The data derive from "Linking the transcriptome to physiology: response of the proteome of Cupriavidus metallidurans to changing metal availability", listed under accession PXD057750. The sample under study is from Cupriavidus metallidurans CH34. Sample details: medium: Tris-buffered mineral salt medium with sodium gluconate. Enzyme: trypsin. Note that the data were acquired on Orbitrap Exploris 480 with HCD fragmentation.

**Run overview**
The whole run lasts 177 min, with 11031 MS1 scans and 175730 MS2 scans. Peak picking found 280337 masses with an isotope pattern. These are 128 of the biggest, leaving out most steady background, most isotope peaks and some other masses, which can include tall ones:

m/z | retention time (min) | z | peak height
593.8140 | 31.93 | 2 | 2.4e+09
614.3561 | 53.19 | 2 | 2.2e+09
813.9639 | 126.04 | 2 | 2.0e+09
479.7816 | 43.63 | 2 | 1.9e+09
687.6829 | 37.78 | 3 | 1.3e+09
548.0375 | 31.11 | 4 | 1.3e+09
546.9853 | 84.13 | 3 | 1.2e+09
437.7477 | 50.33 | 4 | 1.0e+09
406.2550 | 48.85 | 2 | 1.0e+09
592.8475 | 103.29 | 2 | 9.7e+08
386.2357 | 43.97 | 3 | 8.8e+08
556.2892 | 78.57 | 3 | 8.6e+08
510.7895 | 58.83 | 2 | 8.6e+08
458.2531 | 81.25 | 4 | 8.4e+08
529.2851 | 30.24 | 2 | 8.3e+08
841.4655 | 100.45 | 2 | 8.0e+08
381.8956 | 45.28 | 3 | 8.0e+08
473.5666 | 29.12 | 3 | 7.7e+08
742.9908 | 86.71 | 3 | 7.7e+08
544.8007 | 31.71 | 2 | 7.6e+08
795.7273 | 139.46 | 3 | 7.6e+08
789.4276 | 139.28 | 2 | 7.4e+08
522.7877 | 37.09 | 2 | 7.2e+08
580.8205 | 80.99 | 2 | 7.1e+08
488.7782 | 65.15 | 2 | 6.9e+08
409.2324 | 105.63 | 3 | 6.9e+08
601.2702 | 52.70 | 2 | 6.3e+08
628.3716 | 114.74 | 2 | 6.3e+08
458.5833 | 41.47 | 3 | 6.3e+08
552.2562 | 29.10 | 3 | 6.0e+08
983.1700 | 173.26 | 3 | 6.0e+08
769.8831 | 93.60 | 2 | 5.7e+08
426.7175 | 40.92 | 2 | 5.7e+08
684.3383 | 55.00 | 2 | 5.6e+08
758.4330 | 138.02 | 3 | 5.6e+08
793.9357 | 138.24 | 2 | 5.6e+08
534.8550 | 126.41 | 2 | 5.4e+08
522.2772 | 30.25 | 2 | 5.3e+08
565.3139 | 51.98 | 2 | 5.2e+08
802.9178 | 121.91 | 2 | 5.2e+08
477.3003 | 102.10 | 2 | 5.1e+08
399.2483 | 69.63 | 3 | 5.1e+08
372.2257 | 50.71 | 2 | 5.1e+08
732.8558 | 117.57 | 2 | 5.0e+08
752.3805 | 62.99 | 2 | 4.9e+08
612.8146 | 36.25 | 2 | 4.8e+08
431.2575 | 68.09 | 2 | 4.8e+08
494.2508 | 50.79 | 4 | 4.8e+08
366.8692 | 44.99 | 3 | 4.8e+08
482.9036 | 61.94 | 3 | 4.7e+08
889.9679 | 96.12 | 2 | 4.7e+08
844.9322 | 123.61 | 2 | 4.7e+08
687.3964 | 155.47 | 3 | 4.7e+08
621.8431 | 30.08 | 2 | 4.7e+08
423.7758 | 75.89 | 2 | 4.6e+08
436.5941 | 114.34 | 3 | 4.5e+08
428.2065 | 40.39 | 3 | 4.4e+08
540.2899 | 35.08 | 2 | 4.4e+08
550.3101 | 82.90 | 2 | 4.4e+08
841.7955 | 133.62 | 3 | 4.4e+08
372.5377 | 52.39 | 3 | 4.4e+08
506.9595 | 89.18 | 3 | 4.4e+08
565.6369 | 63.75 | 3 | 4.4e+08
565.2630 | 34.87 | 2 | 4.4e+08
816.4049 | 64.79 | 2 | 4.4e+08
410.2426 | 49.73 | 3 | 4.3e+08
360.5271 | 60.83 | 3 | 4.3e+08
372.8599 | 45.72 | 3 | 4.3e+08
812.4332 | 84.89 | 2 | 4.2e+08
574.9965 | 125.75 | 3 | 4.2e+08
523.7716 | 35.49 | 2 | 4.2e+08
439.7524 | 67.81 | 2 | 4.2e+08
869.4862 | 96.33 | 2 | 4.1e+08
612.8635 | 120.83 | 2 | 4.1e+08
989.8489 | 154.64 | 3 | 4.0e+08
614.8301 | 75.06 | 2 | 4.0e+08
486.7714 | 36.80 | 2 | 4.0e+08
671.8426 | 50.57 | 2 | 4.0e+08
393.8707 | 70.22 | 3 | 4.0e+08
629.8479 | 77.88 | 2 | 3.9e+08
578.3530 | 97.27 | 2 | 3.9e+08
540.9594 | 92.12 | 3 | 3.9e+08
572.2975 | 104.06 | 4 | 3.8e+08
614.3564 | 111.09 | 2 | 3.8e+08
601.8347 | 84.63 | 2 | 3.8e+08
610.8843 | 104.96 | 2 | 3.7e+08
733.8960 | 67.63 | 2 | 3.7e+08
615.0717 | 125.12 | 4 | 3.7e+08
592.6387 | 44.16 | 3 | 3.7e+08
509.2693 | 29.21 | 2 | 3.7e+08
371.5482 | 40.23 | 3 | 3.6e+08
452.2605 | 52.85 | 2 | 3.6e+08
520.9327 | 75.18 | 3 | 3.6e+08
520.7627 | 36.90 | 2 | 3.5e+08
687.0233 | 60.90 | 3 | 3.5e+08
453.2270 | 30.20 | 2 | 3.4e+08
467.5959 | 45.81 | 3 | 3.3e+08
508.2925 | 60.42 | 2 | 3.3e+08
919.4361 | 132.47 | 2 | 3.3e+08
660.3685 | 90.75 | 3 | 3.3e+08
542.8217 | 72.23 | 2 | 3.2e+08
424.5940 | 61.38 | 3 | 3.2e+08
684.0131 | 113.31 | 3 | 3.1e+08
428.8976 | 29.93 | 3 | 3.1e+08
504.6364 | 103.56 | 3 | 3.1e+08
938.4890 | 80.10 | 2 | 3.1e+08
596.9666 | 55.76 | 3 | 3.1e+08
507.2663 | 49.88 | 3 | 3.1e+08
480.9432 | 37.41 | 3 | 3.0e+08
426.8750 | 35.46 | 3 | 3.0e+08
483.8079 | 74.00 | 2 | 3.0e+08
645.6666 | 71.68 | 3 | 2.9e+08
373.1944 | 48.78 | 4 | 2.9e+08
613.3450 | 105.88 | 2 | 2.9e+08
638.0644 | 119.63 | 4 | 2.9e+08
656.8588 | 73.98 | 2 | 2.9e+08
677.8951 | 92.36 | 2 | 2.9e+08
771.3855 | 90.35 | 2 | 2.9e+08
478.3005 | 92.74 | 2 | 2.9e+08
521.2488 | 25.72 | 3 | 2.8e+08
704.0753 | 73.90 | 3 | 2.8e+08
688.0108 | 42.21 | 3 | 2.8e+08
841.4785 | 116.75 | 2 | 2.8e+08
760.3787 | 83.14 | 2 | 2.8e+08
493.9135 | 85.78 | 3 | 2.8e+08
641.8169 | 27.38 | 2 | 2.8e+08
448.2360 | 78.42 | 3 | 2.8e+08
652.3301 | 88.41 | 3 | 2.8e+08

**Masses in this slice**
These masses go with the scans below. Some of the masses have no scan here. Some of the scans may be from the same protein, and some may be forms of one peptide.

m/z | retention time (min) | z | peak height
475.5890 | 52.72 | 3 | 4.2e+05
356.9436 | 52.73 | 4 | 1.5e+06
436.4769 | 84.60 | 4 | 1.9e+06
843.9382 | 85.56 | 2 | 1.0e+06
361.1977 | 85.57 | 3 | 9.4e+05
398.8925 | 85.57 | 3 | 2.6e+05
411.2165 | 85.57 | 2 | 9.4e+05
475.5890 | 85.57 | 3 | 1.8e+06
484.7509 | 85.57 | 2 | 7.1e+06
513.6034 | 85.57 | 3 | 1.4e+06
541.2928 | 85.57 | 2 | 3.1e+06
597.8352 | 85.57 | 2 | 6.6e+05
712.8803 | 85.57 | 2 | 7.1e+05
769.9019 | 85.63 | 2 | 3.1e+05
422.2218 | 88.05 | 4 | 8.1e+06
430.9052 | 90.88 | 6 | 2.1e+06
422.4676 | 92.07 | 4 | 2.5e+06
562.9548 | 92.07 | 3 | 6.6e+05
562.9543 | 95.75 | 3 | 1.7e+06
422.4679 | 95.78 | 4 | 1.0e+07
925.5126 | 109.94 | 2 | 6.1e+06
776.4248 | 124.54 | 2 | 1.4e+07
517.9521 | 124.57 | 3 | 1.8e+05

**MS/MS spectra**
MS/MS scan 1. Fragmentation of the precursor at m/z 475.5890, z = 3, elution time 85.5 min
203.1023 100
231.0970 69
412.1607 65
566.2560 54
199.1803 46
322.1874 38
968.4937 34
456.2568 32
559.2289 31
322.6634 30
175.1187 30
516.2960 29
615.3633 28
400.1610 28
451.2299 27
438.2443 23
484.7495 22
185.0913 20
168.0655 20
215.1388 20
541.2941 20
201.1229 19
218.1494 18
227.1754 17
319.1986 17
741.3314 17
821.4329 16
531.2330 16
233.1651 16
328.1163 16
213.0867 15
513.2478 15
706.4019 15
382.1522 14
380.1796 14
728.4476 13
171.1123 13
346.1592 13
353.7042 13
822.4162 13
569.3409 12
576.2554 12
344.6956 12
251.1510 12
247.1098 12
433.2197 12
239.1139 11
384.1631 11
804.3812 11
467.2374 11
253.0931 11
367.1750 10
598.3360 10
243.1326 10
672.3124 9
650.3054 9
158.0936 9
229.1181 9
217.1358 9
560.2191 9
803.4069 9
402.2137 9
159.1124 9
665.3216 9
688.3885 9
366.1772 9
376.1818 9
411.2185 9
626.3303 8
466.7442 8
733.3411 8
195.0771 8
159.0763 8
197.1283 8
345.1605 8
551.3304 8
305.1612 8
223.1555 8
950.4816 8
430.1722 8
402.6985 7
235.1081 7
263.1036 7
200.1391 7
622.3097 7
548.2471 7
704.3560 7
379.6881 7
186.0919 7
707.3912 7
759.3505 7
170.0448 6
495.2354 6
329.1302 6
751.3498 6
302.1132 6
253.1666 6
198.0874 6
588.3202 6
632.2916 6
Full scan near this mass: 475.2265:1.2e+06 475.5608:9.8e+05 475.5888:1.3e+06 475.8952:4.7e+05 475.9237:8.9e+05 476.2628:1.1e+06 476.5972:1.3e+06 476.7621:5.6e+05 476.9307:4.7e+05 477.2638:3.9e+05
Candidate: TEIIFDHIHTAK
Probability: 0.99
Source protein: Thioredoxin reductase (trxB, Q1LQK6)
Fragment ions: {"y2 +AK": 218.1494, "y3 +T": 319.1986, "y4 +H": 456.2568, "y5 +I": 569.3409, "y6 +H": 706.4019, "y6^2": 353.7042, "y7 +D": 821.4329, "y7^2": 411.2185, "y8 +F": 968.4937, "y8^2": 484.7495, "y9^2 +I": 541.2941, "b2 +TE": 231.0970, "y2-H2O": 200.1391, "y2-NH3": 201.1229, "y4-H2O": 438.2443, "y5-H2O": 551.3304, "y6-H2O": 688.3885, "y6-H2O^2": 344.6956, "y7-H2O": 803.4069, "y7-H2O^2": 402.2137, "y7-NH3^2": 402.6985, "y8-H2O": 950.4816, "b2-H2O": 213.0867, "a2": 203.1023, "internal DHI": 366.1772, "internal FDH": 400.1610, "internal IFDH": 513.2478}

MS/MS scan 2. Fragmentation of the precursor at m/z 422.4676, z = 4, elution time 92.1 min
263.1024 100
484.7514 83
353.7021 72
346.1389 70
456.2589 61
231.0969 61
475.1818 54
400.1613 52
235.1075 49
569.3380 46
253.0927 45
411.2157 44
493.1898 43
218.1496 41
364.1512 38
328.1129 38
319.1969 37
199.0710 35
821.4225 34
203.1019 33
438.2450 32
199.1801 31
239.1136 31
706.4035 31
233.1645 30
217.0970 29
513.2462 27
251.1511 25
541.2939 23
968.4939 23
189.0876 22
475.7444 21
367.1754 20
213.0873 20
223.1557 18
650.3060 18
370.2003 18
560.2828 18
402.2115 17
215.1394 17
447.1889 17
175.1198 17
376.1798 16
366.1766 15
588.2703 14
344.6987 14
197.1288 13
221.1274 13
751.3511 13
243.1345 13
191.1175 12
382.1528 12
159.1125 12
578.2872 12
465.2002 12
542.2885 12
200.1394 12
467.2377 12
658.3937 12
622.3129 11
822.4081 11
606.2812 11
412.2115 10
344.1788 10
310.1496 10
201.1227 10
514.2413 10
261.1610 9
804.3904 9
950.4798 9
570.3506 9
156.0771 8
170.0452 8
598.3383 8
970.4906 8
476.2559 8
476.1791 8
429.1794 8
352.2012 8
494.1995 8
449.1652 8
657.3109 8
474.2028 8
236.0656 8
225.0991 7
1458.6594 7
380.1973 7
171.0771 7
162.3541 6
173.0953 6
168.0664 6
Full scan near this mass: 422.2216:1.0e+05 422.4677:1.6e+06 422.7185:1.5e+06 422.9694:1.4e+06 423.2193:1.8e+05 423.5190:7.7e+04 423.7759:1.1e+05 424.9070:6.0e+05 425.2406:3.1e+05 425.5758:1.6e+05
Against scan 1, the neutral mass is about 262.10 Da heavier. Recurring here: that scan's y5, y6, y6^2, y7, y7^2, y8, y8^2 and y9^2. Moved by the same mass: scan 1's b2 to 493.1898 (b4 here).
Candidate: FN[Deamidated]TEIIFDHIHTAK
Probability: 0.95
Source protein: Thioredoxin reductase (trxB, Q1LQK6)
Fragment ions: {"y2 +AK": 218.1496, "y3 +T": 319.1969, "y4 +H": 456.2589, "y5 +I": 569.3380, "y6 +H": 706.4035, "y6^2": 353.7021, "y7 +D": 821.4225, "y7^2": 411.2157, "y8 +F": 968.4939, "y8^2": 484.7514, "y9^2 +I": 541.2939, "b2 +FN[Deamidated]": 263.1024, "b3 +T": 364.1512, "b4 +E": 493.1898, "b5 +I": 606.2812, "y2-H2O": 200.1394, "y2-NH3": 201.1227, "y4-H2O": 438.2450, "y6-H2O^2": 344.6987, "y7-NH3": 804.3904, "y7-H2O^2": 402.2115, "y8-H2O": 950.4798, "y8-H2O^2": 475.7444, "b3-H2O": 346.1389, "b4-H2O": 475.1818, "b5-H2O": 588.2703, "a2": 235.1075, "a4": 465.2002, "internal TE-CO": 203.1019, "internal TE-H2O": 213.0873, "internal EI-CO": 215.1394, "internal HI-CO": 223.1557, "internal DH-CO": 225.0991, "internal TE": 231.0969, "internal IF-CO": 233.1645, "internal HT": 239.1136, "internal EI": 243.1345, "internal HI": 251.1511, "internal DH": 253.0927, "internal IF": 261.1610, "internal HTA": 310.1496, "internal TEI": 344.1788, "internal DHI": 366.1766, "internal FDH": 400.1613, "internal IFDH": 513.2462}

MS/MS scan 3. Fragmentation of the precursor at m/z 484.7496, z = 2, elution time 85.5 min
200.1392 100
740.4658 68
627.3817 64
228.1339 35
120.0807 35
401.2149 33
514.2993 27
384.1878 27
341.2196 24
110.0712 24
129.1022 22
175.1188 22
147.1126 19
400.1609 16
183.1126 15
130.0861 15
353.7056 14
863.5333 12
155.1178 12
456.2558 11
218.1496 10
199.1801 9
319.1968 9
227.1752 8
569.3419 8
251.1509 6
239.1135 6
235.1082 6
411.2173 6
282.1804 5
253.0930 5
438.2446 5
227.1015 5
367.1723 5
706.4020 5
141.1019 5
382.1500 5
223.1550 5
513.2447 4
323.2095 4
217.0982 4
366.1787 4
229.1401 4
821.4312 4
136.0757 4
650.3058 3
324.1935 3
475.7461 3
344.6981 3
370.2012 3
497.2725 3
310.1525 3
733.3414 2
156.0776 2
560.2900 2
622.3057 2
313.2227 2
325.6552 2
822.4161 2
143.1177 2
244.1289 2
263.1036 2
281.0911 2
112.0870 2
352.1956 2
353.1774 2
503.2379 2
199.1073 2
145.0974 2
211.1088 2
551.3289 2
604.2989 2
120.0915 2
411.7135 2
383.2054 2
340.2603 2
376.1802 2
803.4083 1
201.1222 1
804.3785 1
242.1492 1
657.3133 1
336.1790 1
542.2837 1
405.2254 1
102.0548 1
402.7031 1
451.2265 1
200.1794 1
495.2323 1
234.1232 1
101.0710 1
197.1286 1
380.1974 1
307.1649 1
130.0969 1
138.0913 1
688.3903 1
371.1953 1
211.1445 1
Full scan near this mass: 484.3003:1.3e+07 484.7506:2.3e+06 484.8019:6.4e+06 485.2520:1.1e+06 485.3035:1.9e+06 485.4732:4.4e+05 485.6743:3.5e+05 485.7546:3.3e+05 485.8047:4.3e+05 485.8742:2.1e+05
Compared with scan 1, the neutral mass is about 456.26 Da lighter. The two peak together, so the shorter may have broken off the longer in the ion source. Shared peaks include that scan's y2, y3, y4, y5, y6, y6^2, y7 and y7^2.
Candidate: FDHIHTAK
Probability: 0.99
Source protein: Thioredoxin reductase (trxB, Q1LQK6)
Fragment ions: {"y1 +K": 147.1126, "y2 +A": 218.1496, "y3 +T": 319.1968, "y4 +H": 456.2558, "y5 +I": 569.3419, "y6 +H": 706.4020, "y6^2": 353.7056, "y7 +D": 821.4312, "y7^2": 411.2173, "b2 +FD": 263.1036, "b3 +H": 400.1609, "b4 +I": 513.2447, "b5 +H": 650.3058, "b5^2": 325.6552, "b6^2 +T": 376.1802, "y1-H2O": 129.1022, "y1-NH3": 130.0861, "y2-H2O": 200.1392, "y2-NH3": 201.1222, "y4-H2O": 438.2446, "y5-H2O": 551.3289, "y6-H2O": 688.3903, "y6-H2O^2": 344.6981, "y7-H2O": 803.4083, "y7-NH3^2": 402.7031, "b3-H2O": 382.1500, "b4-H2O": 495.2323, "b6-H2O": 733.3414, "b6-H2O^2": 367.1723, "b7-H2O": 804.3785, "a2": 235.1082, "a5": 622.3057, "parent-H2O^2": 475.7461, "internal HTA": 310.1525, "internal IHT": 352.1956, "internal DHI": 366.1787, "internal DHIH": 503.2379, "imm H": 110.0712, "imm F": 120.0807}

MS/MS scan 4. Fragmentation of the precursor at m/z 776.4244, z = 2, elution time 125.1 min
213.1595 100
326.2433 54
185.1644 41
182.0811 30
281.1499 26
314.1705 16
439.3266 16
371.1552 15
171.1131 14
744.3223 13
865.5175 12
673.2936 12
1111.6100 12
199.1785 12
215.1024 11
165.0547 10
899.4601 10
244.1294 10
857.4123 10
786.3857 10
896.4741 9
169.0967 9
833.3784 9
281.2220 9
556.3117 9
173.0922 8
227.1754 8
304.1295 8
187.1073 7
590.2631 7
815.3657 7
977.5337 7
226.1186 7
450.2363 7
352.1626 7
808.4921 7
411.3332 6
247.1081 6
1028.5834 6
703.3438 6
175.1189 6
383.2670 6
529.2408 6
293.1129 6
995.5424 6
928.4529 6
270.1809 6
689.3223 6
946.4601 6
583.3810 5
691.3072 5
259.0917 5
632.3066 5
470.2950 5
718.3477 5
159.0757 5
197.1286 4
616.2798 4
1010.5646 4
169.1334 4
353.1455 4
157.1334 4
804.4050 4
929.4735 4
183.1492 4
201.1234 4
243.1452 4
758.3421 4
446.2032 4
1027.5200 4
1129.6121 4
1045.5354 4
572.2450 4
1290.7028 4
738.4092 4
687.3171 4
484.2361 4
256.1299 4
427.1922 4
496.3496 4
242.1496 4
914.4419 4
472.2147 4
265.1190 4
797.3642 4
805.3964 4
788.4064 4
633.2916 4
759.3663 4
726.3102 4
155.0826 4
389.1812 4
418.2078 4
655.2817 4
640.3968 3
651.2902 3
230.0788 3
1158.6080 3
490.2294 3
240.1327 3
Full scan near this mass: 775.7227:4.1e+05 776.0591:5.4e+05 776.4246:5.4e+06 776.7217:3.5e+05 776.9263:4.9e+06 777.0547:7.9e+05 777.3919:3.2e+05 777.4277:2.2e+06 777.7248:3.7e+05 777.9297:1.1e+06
Candidate: VLILGSGPAGYTAAVY
Probability: 0.99
Source protein: Thioredoxin reductase (trxB, Q1LQK6)
Fragment ions: {"y1 +Y": 182.0811, "y2 +V": 281.1499, "b2 +VL": 213.1595, "b3 +I": 326.2433, "b4 +L": 439.3266, "b5 +G": 496.3496, "b6 +S": 583.3810, "b7 +G": 640.3968, "b9 +PA": 808.4921, "b10 +G": 865.5175, "b11 +Y": 1028.5834, "b11-H2O": 1010.5646, "b12-H2O": 1111.6100, "a2": 185.1644, "a4": 411.3332, "internal GPA": 226.1186, "internal AAV": 242.1496, "internal TAA": 244.1294, "internal PAGY": 389.1812, "internal PAGYT": 490.2294}

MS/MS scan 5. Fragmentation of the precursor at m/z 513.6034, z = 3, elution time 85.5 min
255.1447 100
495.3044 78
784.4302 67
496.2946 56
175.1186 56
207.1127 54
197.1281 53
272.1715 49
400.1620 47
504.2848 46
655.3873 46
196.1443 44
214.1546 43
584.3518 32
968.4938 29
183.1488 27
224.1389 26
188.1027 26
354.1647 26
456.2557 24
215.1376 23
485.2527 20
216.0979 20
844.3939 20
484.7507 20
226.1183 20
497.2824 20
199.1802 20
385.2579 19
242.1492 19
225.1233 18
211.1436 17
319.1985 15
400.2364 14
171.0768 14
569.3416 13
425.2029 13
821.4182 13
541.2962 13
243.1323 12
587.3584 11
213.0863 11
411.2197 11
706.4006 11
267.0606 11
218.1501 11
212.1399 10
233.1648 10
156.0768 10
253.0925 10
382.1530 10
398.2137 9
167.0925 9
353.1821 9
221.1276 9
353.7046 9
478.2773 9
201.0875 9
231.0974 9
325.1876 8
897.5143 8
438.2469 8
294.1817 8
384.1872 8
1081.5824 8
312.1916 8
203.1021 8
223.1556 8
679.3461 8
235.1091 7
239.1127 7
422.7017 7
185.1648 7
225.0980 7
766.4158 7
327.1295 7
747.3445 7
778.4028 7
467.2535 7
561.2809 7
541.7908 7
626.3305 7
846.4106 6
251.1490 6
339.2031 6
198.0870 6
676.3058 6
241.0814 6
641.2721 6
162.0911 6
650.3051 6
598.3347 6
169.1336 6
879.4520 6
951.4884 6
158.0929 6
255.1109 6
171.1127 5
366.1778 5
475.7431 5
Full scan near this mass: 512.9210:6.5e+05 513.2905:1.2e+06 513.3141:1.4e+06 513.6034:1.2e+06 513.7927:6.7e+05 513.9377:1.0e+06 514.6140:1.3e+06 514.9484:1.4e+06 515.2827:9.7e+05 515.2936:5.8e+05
Relative to scan 1, this peptide measures about 114.04 Da heavier. The two peak together, so the shorter may have broken off the longer in the ion source. Shared peaks include scan 1's y5, y6, y6^2, y7, y7^2, y8, y8^2 and y9^2.
Candidate: NTEIIFDHIHTAK
Probability: 0.90
Source protein: Thioredoxin reductase (trxB, Q1LQK6)
Fragment ions: {"y2 +AK": 218.1501, "y3 +T": 319.1985, "y4 +H": 456.2557, "y5 +I": 569.3416, "y6 +H": 706.4006, "y6^2": 353.7046, "y7 +D": 821.4182, "y7^2": 411.2197, "y8 +F": 968.4938, "y8^2": 484.7507, "y9 +I": 1081.5824, "y9^2": 541.2962, "b2 +NT": 216.0979, "y4-H2O": 438.2469, "y8-H2O^2": 475.7431, "b2-H2O": 198.0870, "b3-H2O": 327.1295, "a2": 188.1027, "y8^2+i": 485.2527}

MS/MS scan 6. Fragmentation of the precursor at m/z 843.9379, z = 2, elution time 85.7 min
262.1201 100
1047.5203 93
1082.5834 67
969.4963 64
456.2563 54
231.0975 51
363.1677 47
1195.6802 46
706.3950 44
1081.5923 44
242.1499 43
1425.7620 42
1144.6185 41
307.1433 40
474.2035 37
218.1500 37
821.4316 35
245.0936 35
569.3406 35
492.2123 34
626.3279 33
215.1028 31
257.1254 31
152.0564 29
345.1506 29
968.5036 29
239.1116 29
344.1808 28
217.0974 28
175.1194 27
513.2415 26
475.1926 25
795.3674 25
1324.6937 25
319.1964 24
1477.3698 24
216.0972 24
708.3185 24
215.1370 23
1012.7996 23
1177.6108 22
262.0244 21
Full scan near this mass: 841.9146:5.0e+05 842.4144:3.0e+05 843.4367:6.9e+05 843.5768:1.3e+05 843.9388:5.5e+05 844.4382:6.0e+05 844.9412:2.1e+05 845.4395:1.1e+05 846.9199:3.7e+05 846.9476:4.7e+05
Candidate: FNTEIIFDHIHTAK picked at isotope +1
Probability: 0.99
Source protein: Thioredoxin reductase (trxB, Q1LQK6)
Fragment ions: {"y2 +AK": 218.1500, "y3 +T": 319.1964, "y4 +H": 456.2563, "y5 +I": 569.3406, "y6 +H": 706.3950, "y7 +D": 821.4316, "y8 +F": 968.5036, "y9 +I": 1081.5923, "b2 +FN": 262.1201, "b3 +T": 363.1677, "b4 +E": 492.2123, "b2-NH3": 245.0936, "b3-H2O": 345.1506, "b4-H2O": 474.2035, "internal TEI": 344.1808}

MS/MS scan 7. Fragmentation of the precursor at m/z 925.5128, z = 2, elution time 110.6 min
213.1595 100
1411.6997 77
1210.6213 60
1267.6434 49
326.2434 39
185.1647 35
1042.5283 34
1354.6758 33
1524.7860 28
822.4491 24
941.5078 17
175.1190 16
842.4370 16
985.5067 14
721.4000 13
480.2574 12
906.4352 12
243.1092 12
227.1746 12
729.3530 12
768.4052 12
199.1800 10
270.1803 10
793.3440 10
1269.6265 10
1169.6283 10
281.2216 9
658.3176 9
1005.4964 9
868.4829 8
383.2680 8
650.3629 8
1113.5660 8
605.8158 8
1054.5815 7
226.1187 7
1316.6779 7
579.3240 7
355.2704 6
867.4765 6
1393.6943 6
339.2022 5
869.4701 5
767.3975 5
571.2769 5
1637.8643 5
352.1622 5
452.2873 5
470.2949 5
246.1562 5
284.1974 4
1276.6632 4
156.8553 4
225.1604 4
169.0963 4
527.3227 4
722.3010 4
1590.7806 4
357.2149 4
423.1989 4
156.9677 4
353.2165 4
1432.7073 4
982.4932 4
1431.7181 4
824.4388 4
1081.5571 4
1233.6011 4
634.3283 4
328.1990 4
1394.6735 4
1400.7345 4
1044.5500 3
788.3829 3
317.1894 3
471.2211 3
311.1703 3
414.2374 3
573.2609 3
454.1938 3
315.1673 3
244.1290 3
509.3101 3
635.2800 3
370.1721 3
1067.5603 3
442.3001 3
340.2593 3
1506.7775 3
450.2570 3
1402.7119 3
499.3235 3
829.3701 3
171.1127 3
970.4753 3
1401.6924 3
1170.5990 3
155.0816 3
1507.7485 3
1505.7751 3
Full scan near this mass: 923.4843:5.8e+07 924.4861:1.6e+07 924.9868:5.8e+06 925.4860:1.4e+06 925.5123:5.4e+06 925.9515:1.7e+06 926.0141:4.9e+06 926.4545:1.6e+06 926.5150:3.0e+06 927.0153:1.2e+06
Against scan 4, the neutral mass is about 298.18 Da heavier. The peaks in common include that scan's b2 and b3. Shifted by that mass: that scan's y1 to 480.2574 (y4 here), y2 to 579.3240 (y5 here).
Candidate: VLILGSGPAGYTAAVYAAR
Probability: 0.99
Source protein: Thioredoxin reductase (trxB, Q1LQK6)
Fragment ions: {"y1 +R": 175.1190, "y2 +A": 246.1562, "y3 +A": 317.1894, "y4 +Y": 480.2574, "y5 +V": 579.3240, "y6 +A": 650.3629, "y7 +A": 721.4000, "y8 +T": 822.4491, "y9 +Y": 985.5067, "y10 +G": 1042.5283, "y11 +A": 1113.5660, "y12 +P": 1210.6213, "y12^2": 605.8158, "y13 +G": 1267.6434, "y13^2": 634.3283, "y14 +S": 1354.6758, "y15 +G": 1411.6997, "y16 +L": 1524.7860, "y17 +I": 1637.8643, "b2 +VL": 213.1595, "b3 +I": 326.2434, "y15-H2O": 1393.6943, "y15-NH3": 1394.6735, "y16-H2O": 1506.7775, "y16-NH3": 1507.7485, "a2": 185.1647, "internal GP": 155.0816, "internal PA": 169.0963, "internal LG": 171.1127, "internal LI-CO": 199.1800, "internal GPA": 226.1187, "internal LI": 227.1746, "internal TAA": 244.1290, "internal ILG": 284.1974, "internal LGSG": 315.1673, "internal LIL": 340.2593}

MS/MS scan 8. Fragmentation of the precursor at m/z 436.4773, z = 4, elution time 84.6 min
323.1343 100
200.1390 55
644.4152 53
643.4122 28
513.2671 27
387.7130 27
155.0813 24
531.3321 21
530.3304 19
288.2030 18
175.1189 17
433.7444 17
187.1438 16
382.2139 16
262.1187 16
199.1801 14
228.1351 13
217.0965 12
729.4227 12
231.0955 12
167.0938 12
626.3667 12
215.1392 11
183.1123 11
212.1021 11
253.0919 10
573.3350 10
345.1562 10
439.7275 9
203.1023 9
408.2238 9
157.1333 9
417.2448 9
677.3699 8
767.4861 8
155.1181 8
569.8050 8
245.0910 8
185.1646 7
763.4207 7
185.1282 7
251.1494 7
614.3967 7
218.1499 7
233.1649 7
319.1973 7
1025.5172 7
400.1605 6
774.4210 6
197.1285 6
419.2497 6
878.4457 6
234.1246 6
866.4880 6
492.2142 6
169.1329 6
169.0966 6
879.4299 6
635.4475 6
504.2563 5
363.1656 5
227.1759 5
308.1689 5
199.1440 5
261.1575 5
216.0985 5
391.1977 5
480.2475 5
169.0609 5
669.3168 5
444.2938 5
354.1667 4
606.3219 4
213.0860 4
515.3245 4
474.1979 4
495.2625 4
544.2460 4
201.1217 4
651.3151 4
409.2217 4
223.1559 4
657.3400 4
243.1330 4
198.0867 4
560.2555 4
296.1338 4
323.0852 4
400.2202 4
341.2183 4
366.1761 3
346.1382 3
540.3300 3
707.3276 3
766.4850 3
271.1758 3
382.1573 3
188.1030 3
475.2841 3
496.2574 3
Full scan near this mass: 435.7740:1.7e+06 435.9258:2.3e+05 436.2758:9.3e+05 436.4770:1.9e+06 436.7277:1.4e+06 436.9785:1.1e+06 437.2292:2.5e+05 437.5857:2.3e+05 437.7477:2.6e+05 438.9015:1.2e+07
Against scan 5, this peptide measures about 204.09 Da heavier. The peaks in common include that scan's y2 and y3. Moved by the same mass, divided by the ion's charge: that scan's y7 to 1025.5172 (y8 here), y7^2 to 513.2671 (y8^2 here).
Candidate: FNTEIIFDHIH[Carbamidomethyl]TAK
Probability: 0.75
Source protein: Thioredoxin reductase (trxB, Q1LQK6), if the peptide is right
Fragment ions: {"y2 +AK": 218.1499, "y3 +T": 319.1973, "y5 +IH[Carbamidomethyl]": 626.3667, "y6 +H": 763.4207, "y6^2": 382.2139, "y7 +D": 878.4457, "y7^2": 439.7275, "y8 +F": 1025.5172, "y8^2": 513.2671, "y9^2 +I": 569.8050, "b2 +FN": 262.1187, "b3 +T": 363.1656, "b4 +E": 492.2142, "y2-H2O": 200.1390, "y2-NH3": 201.1217, "y4-H2O": 495.2625, "y8-H2O^2": 504.2563, "b2-NH3": 245.0910, "b3-H2O": 345.1562, "b3-NH3": 346.1382, "b4-H2O": 474.1979, "a2": 234.1246}

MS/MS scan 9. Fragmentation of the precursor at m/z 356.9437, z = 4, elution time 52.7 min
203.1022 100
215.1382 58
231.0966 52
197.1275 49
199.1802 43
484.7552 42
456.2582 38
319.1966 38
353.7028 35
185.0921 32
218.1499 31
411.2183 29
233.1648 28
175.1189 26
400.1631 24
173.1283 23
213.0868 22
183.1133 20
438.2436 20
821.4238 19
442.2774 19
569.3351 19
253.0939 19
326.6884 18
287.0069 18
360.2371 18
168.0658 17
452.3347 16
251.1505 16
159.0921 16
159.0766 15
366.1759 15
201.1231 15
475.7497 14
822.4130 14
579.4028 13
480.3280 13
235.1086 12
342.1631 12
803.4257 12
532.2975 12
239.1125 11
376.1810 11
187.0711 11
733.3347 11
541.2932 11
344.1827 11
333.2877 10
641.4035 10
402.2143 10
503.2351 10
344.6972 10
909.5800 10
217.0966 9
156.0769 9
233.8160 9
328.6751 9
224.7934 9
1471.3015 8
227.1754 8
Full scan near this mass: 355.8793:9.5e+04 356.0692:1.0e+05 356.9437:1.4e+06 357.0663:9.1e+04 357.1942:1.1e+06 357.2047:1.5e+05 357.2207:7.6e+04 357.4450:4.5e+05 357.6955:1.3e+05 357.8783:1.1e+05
The same neutral mass as scan 1, in a different charge state, but 33 min earlier. Shared peaks include that scan's y3, y4, y5, y6^2, y7, y7^2, y8^2 and y9^2.
Candidate: TEIIFDHIHTAK
Probability: 0.99
Source protein: Thioredoxin reductase (trxB, Q1LQK6)
Fragment ions: {"y2 +AK": 218.1499, "y3 +T": 319.1966, "y4 +H": 456.2582, "y5 +I": 569.3351, "y6^2 +H": 353.7028, "y7 +D": 821.4238, "y7^2": 411.2183, "y8^2 +F": 484.7552, "y9^2 +I": 541.2932, "b2 +TE": 231.0966, "b3 +I": 344.1827, "y2-NH3": 201.1231, "y4-H2O": 438.2436, "y6-H2O^2": 344.6972, "y7-H2O": 803.4257, "y7-H2O^2": 402.2143, "y8-H2O^2": 475.7497, "y9-H2O^2": 532.2975, "b2-H2O": 213.0868, "a2": 203.1022, "internal II-CO": 199.1802, "internal II": 227.1754, "internal HT": 239.1125, "internal HI": 251.1505, "internal DH": 253.0939, "internal DHI": 366.1759, "internal FDH": 400.1631, "internal DHIH": 503.2351}

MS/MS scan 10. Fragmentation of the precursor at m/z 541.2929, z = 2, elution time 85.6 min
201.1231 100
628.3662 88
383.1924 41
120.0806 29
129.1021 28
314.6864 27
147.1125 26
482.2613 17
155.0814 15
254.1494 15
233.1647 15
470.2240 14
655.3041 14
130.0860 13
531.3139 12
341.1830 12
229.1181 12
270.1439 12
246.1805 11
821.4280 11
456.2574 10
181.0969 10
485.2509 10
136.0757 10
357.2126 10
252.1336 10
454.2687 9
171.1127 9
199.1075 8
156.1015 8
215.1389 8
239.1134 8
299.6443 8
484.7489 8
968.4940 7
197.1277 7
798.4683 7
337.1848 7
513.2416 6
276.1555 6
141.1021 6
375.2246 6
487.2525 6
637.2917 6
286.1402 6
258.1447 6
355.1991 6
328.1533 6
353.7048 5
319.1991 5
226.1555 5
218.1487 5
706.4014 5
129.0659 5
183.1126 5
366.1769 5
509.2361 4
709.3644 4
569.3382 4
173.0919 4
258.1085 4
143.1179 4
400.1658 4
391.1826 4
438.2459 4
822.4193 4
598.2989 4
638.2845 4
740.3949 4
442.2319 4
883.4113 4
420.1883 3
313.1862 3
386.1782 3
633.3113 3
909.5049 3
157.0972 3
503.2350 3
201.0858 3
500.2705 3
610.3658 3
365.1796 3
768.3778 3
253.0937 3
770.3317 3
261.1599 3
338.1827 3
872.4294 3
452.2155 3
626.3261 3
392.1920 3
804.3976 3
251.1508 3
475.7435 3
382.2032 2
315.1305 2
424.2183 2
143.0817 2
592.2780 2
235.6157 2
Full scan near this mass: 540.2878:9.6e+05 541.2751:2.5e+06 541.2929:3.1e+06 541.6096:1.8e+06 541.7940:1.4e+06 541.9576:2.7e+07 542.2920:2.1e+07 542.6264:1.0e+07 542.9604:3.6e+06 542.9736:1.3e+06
Compared with scan 3, this peptide measures about 113.09 Da heavier. The two peak together, so the shorter may have broken off the longer in the ion source. The peaks in common include that scan's y1, y2, y3, y4, y5, y6, y6^2 and y7. Shifted by that mass, divided by the ion's charge: scan 3's b3 to 513.2416 (b4 here), b4 to 626.3261 (b5 here), b5^2 to 382.2032 (b6^2 here).
Candidate: IFDHIHTAK
Probability: 0.99
Source protein: Thioredoxin reductase (trxB, Q1LQK6)
Fragment ions: {"y1 +K": 147.1125, "y2 +A": 218.1487, "y3 +T": 319.1991, "y4 +H": 456.2574, "y5 +I": 569.3382, "y6 +H": 706.4014, "y6^2": 353.7048, "y7 +D": 821.4280, "y8 +F": 968.4940, "y8^2": 484.7489, "b2 +IF": 261.1599, "b4 +DH": 513.2416, "b5 +I": 626.3261, "b6^2 +H": 382.2032, "y1-H2O": 129.1021, "y1-NH3": 130.0860, "y2-NH3": 201.1231, "y4-H2O": 438.2459, "y7-NH3": 804.3976, "y8-H2O^2": 475.7435, "a2": 233.1647, "a4": 485.2509, "internal DHI": 366.1769, "internal DHIH": 503.2350, "imm F": 120.0806}

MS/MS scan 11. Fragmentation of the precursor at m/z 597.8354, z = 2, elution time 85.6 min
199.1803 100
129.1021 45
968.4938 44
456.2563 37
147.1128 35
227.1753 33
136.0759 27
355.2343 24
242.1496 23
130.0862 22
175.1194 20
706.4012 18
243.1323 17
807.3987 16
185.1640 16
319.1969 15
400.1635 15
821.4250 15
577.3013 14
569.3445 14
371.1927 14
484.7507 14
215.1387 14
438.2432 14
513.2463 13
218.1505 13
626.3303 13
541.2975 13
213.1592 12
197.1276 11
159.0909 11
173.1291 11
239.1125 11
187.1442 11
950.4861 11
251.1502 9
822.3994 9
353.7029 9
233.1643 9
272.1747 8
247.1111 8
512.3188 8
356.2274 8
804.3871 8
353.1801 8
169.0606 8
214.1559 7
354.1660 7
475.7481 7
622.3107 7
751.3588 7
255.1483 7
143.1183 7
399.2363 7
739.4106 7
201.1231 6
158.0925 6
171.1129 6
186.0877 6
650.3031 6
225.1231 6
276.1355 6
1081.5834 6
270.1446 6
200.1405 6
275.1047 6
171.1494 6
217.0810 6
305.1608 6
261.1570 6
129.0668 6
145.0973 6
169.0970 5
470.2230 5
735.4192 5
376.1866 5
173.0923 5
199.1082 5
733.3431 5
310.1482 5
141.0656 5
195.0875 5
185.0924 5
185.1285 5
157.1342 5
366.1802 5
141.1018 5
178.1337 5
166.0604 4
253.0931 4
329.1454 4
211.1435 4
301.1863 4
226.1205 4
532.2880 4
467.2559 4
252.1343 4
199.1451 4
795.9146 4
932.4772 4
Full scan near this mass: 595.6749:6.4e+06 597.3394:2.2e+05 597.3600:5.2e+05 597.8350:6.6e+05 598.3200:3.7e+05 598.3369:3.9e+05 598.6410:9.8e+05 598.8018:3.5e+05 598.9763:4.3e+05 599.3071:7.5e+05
Compared with scan 10, the neutral mass is about 113.09 Da heavier. The two peak together, so the shorter may have broken off the longer in the ion source. The peaks in common include scan 10's y3, y4, y5, y6, y6^2, y7, y8 and y8^2. Moved by the same mass: scan 10's b4 to 626.3303 (b5 here), b5 to 739.4106 (b6 here).
Candidate: IIFDHIHTAK
Probability: 0.99
Source protein: Thioredoxin reductase (trxB, Q1LQK6)
Fragment ions: {"y1 +K": 147.1128, "y2 +A": 218.1505, "y3 +T": 319.1969, "y4 +H": 456.2563, "y5 +I": 569.3445, "y6 +H": 706.4012, "y6^2": 353.7029, "y7 +D": 821.4250, "y8 +F": 968.4938, "y8^2": 484.7507, "y9 +I": 1081.5834, "y9^2": 541.2975, "b2 +II": 227.1753, "b5 +FDH": 626.3303, "b6 +I": 739.4106, "y1-H2O": 129.1021, "y1-NH3": 130.0862, "y2-H2O": 200.1405, "y2-NH3": 201.1231, "y3-H2O": 301.1863, "y4-H2O": 438.2432, "y8-H2O": 950.4861, "y8-H2O^2": 475.7481, "y9-H2O^2": 532.2880, "a2": 199.1803, "internal TA-CO": 145.0973, "internal TA": 173.0923, "internal HT": 239.1125, "internal HI": 251.1502, "internal DH": 253.0931, "internal HTA": 310.1482, "internal DHI": 366.1802, "internal IFD": 376.1866, "internal FDH": 400.1635, "internal IFDH": 513.2463}

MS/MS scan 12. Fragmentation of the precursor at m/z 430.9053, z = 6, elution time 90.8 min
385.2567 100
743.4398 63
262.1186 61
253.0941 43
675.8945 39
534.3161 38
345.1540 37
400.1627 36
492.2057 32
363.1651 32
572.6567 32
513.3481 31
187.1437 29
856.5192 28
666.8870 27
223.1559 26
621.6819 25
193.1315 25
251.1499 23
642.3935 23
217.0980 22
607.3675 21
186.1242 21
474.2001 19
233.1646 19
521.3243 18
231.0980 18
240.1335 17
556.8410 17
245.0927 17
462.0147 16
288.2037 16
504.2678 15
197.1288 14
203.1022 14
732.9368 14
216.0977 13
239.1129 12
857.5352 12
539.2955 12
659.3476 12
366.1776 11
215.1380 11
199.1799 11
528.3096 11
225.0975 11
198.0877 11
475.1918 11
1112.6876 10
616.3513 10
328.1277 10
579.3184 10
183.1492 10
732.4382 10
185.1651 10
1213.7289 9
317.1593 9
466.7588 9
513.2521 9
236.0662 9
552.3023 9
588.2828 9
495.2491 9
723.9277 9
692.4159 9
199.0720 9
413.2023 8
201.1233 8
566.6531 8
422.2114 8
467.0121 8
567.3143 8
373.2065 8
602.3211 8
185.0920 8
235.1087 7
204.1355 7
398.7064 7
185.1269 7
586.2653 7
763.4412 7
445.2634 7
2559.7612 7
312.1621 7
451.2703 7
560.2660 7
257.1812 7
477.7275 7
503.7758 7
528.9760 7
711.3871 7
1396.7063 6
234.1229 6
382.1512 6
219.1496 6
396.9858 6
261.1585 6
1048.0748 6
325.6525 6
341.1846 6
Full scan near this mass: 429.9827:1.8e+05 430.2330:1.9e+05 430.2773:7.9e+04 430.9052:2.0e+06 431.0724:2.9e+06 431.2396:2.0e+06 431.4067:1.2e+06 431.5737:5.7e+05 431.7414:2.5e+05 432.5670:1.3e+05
Candidate: FNTEIIFDHIHTAK[Carbamidomethyl]LTEKPIR
Probability: 0.90
Source protein: Thioredoxin reductase (trxB, Q1LQK6)
Fragment ions: {"y2 +IR": 288.2037, "y3 +P": 385.2567, "y3^2": 193.1315, "y4 +K": 513.3481, "y4^2": 257.1812, "y5 +E": 642.3935, "y6 +T": 743.4398, "y7 +L": 856.5192, "y8^2 +K[Carbamidomethyl]": 521.3243, "y9 +A": 1112.6876, "y9^2": 556.8410, "y10 +T": 1213.7289, "y10^2": 607.3675, "y11^2 +H": 675.8945, "y12^2 +I": 732.4382, "y13^3 +H": 534.3161, "y14^3 +D": 572.6567, "y15^3 +F": 621.6819, "b2 +FN": 262.1186, "b3 +T": 363.1651, "b4 +E": 492.2057, "y11-H2O^2": 666.8870, "y12-NH3^2": 723.9277, "b2-NH3": 245.0927, "b3-H2O": 345.1540, "b4-H2O": 474.2001, "a2": 234.1229, "internal LT-CO": 187.1437, "internal LT-H2O": 197.1288, "internal NT-H2O": 198.0877, "internal TE-CO": 203.1022, "internal LT": 215.1380, "internal NT": 216.0977, "internal HI-CO": 223.1559, "internal DH-CO": 225.0975, "internal TE": 231.0980, "internal IF-CO": 233.1646, "internal HT": 239.1129, "internal HI": 251.1499, "internal DH": 253.0941, "internal IF": 261.1585, "internal DHI": 366.1776, "internal FDH": 400.1627, "y12^2+i": 732.9368}

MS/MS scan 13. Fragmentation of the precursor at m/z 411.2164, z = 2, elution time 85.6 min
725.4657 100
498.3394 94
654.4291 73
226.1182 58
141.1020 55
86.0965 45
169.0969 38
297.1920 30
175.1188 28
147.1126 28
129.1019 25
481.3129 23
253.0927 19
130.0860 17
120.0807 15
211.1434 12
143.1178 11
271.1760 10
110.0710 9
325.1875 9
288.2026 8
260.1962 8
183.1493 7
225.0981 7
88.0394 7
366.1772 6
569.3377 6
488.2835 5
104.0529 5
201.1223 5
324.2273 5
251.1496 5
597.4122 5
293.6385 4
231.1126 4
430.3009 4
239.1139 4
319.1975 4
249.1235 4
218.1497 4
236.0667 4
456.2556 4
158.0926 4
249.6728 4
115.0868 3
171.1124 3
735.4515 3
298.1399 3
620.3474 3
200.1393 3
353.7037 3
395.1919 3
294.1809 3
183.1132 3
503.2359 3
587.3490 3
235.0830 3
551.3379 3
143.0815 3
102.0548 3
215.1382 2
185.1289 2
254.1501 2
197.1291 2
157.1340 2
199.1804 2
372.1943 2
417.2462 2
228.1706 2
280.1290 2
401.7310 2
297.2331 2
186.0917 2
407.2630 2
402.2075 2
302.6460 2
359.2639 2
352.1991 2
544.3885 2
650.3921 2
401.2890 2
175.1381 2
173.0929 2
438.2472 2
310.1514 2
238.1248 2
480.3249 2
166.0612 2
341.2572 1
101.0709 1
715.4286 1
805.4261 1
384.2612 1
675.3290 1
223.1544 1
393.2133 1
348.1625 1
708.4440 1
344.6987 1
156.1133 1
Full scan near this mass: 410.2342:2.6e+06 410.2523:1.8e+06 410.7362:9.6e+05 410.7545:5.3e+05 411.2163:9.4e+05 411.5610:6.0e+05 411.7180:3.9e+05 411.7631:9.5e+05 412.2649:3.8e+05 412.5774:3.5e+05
Against scan 3, this peptide measures about 147.07 Da lighter. The two peak together, so the shorter may have broken off the longer in the ion source. The peaks in common include scan 3's y1, y2, y3, y4, y5 and y6^2. Shifted by that mass, divided by the ion's charge: that scan's b3 to 253.0927 (b2 here), b4 to 366.1772 (b3 here), b5 to 503.2359 (b4 here), b6^2 to 302.6460 (b5^2 here).
Candidate: DHIHTAK
Probability: 0.90
Source protein: Thioredoxin reductase (trxB, Q1LQK6)
Fragment ions: {"y1 +K": 147.1126, "y2 +A": 218.1497, "y3 +T": 319.1975, "y4 +H": 456.2556, "y5 +I": 569.3377, "y6^2 +H": 353.7037, "b2 +DH": 253.0927, "b3 +I": 366.1772, "b4 +H": 503.2359, "b5^2 +T": 302.6460, "y1-H2O": 129.1019, "y1-NH3": 130.0860, "y2-H2O": 200.1393, "y2-NH3": 201.1223, "y4-H2O": 438.2472, "y6-H2O^2": 344.6987, "b2-H2O": 235.0830, "b3-H2O": 348.1625, "b5-H2O^2": 293.6385, "a1": 88.0394, "a2": 225.0981, "parent-H2O^2": 402.2075, "imm L/I": 86.0965, "imm H": 110.0710}

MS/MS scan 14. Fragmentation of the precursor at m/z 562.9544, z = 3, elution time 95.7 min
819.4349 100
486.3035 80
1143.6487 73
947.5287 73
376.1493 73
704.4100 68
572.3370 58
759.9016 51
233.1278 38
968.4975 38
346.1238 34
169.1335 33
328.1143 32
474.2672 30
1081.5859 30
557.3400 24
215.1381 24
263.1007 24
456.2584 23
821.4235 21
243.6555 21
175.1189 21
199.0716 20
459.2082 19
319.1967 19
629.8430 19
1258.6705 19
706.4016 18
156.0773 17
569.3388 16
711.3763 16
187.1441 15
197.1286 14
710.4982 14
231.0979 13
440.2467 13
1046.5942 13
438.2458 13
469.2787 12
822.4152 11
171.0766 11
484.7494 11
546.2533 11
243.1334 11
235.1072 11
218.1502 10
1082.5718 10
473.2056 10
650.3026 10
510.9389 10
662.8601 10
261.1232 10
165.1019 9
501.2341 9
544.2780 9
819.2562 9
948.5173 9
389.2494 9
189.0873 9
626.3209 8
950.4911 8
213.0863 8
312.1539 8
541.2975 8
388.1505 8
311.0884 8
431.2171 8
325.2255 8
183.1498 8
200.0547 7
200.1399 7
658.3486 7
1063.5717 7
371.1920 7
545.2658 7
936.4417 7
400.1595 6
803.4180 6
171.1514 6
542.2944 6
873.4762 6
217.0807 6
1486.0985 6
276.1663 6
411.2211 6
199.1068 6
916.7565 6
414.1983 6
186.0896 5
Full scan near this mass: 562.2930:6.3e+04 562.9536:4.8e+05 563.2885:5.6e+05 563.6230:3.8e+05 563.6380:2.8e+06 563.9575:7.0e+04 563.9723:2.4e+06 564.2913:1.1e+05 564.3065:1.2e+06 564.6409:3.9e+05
The same neutral mass as scan 2, at another charge, but 4 min later. Shared peaks include that scan's y4, y5, y6, y7, y7^2, y8, y8^2 and y9^2.
Candidate: FN[Deamidated]TEIIFDHIHTAK
Probability: 0.90
Source protein: Thioredoxin reductase (trxB, Q1LQK6)
Fragment ions: {"y2 +AK": 218.1502, "y3 +T": 319.1967, "y4 +H": 456.2584, "y5 +I": 569.3388, "y6 +H": 706.4016, "y7 +D": 821.4235, "y7^2": 411.2211, "y8 +F": 968.4975, "y8^2": 484.7494, "y9 +I": 1081.5859, "y9^2": 541.2975, "b2 +FN[Deamidated]": 263.1007, "y2-H2O": 200.1399, "y4-H2O": 438.2458, "y5-H2O^2": 276.1663, "y7-H2O": 803.4180, "y8-H2O": 950.4911, "y9-H2O": 1063.5717, "a2": 235.1072}

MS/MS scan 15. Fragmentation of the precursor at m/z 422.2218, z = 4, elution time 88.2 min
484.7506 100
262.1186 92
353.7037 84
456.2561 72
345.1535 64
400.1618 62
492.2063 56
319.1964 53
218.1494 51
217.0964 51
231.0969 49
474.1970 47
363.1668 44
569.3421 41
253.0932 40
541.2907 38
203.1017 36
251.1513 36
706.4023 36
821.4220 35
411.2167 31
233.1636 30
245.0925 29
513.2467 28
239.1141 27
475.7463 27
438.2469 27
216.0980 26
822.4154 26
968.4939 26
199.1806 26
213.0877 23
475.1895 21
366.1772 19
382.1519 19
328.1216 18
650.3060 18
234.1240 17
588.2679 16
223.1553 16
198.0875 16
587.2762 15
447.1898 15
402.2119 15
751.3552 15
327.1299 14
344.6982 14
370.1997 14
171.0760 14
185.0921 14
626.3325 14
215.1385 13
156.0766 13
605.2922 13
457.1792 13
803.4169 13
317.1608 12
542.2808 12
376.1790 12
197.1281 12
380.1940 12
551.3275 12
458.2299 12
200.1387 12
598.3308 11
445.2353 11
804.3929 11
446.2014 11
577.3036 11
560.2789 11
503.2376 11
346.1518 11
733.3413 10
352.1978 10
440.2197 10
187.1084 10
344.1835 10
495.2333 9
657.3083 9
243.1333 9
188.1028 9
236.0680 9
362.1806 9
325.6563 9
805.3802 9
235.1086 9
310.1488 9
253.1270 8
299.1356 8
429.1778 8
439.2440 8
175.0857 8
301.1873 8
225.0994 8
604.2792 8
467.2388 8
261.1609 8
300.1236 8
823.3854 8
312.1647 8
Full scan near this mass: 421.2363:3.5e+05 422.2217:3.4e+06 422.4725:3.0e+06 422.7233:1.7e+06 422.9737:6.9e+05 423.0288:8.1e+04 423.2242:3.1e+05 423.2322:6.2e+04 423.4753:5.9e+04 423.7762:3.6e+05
Against scan 2, the neutral mass is about 0.98 Da lighter. Shared peaks include scan 2's y5, y6, y6^2, y7, y7^2, y8, y8^2 and y9^2. Shifted by that mass: scan 2's b2 to 262.1186, b3 to 363.1668, b4 to 492.2063, b5 to 605.2922.
Candidate: FNTEIIFDHIHTAK
Probability: 0.99
Source protein: Thioredoxin reductase (trxB, Q1LQK6)
Fragment ions: {"y2 +AK": 218.1494, "y3 +T": 319.1964, "y4 +H": 456.2561, "y5 +I": 569.3421, "y6 +H": 706.4023, "y6^2": 353.7037, "y7 +D": 821.4220, "y7^2": 411.2167, "y8 +F": 968.4939, "y8^2": 484.7506, "y9^2 +I": 541.2907, "b2 +FN": 262.1186, "b3 +T": 363.1668, "b4 +E": 492.2063, "b5 +I": 605.2922, "y2-H2O": 200.1387, "y3-H2O": 301.1873, "y4-H2O": 438.2469, "y5-H2O": 551.3275, "y6-H2O^2": 344.6982, "y7-H2O": 803.4169, "y7-NH3": 804.3929, "y7-H2O^2": 402.2119, "y8-H2O^2": 475.7463, "b2-NH3": 245.0925, "b3-H2O": 345.1535, "b4-H2O": 474.1970, "b5-H2O": 587.2762, "b5-NH3": 588.2679, "a2": 234.1240, "internal NT-CO": 188.1028, "internal NT-H2O": 198.0875, "internal TE-CO": 203.1017, "internal TE-H2O": 213.0877, "internal EI-CO": 215.1385, "internal NT": 216.0980, "internal HI-CO": 223.1553, "internal DH-CO": 225.0994, "internal TE": 231.0969, "internal IF-CO": 233.1636, "internal HT": 239.1141, "internal EI": 243.1333, "internal HI": 251.1513, "internal DH": 253.0932, "internal IF": 261.1609, "internal HTA": 310.1488, "internal TEI": 344.1835, "internal IHT": 352.1978, "internal DHI": 366.1772, "internal FDH": 400.1618, "internal DHIH": 503.2376, "internal IFDH": 513.2467}

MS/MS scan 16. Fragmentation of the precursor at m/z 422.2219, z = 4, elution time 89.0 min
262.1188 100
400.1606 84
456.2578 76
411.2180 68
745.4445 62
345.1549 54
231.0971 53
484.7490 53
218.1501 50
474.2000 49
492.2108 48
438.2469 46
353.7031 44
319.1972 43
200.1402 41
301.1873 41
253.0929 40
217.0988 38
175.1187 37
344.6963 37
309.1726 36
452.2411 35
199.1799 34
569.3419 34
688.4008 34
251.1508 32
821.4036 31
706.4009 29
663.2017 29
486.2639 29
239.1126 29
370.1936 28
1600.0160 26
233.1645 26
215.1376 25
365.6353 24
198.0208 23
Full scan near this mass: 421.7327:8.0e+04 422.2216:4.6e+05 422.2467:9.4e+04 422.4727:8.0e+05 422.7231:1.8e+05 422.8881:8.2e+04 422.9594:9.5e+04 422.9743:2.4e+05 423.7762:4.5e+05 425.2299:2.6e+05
The same precursor as scan 15. The peaks in common include that scan's y2, y3, y4, y5, y6, y6^2, y7^2 and y8^2.
Candidate: FNTEIIFDHIHTAK
Probability: 0.99
Source protein: Thioredoxin reductase (trxB, Q1LQK6)
Fragment ions: {"y2 +AK": 218.1501, "y3 +T": 319.1972, "y4 +H": 456.2578, "y5 +I": 569.3419, "y6 +H": 706.4009, "y6^2": 353.7031, "y7^2 +D": 411.2180, "y8^2 +F": 484.7490, "b2 +FN": 262.1188, "b4 +TE": 492.2108, "y2-H2O": 200.1402, "y3-H2O": 301.1873, "y4-H2O": 438.2469, "y6-H2O^2": 344.6963, "b3-H2O": 345.1549, "b4-H2O": 474.2000, "internal TE": 231.0971, "internal HT": 239.1126, "internal HI": 251.1508, "internal DH": 253.0929, "internal FDH": 400.1606}

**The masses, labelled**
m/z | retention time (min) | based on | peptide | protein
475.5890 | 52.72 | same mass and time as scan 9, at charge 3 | TEIIFDHIHTAK | trxB
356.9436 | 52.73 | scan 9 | TEIIFDHIHTAK | trxB
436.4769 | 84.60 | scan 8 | FNTEIIFDHIH[Carbamidomethyl]TAK (uncertain) | trxB, if the peptide is right
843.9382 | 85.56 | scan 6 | FNTEIIFDHIHTAK picked at isotope +1 | trxB
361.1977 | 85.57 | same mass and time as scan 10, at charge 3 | IFDHIHTAK | trxB
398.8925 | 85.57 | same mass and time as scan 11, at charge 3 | IIFDHIHTAK | trxB
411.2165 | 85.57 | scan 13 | DHIHTAK | trxB
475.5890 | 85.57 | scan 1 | TEIIFDHIHTAK | trxB
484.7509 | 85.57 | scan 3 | FDHIHTAK | trxB
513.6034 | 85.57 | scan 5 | NTEIIFDHIHTAK | trxB
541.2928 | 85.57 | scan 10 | IFDHIHTAK | trxB
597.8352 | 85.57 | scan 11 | IIFDHIHTAK | trxB
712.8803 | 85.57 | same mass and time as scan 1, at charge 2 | TEIIFDHIHTAK | trxB
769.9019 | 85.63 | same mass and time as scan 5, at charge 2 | NTEIIFDHIHTAK | trxB
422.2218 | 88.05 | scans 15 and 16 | FNTEIIFDHIHTAK | trxB
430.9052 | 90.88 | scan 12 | FNTEIIFDHIHTAK[Carbamidomethyl]LTEKPIR | trxB
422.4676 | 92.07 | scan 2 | FN[Deamidated]TEIIFDHIHTAK | trxB
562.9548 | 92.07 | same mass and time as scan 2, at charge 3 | FN[Deamidated]TEIIFDHIHTAK | trxB
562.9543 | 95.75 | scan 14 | FN[Deamidated]TEIIFDHIHTAK | trxB
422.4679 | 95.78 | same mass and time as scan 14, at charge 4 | FN[Deamidated]TEIIFDHIHTAK | trxB
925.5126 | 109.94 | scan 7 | VLILGSGPAGYTAAVYAAR | trxB
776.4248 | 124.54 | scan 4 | VLILGSGPAGYTAAVY | trxB
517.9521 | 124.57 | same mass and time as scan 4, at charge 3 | VLILGSGPAGYTAAVY | trxB

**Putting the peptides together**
- Scans 1, 2, 3, 4, 5, 6, 7, 9, 10, 11, 12, 13, 14, 15 and 16: 10 peptides of Thioredoxin reductase (trxB, Q1LQK6). These scans cover residues 8-26 and 75-95 of its 317 residues. Scan 8 may belong here too.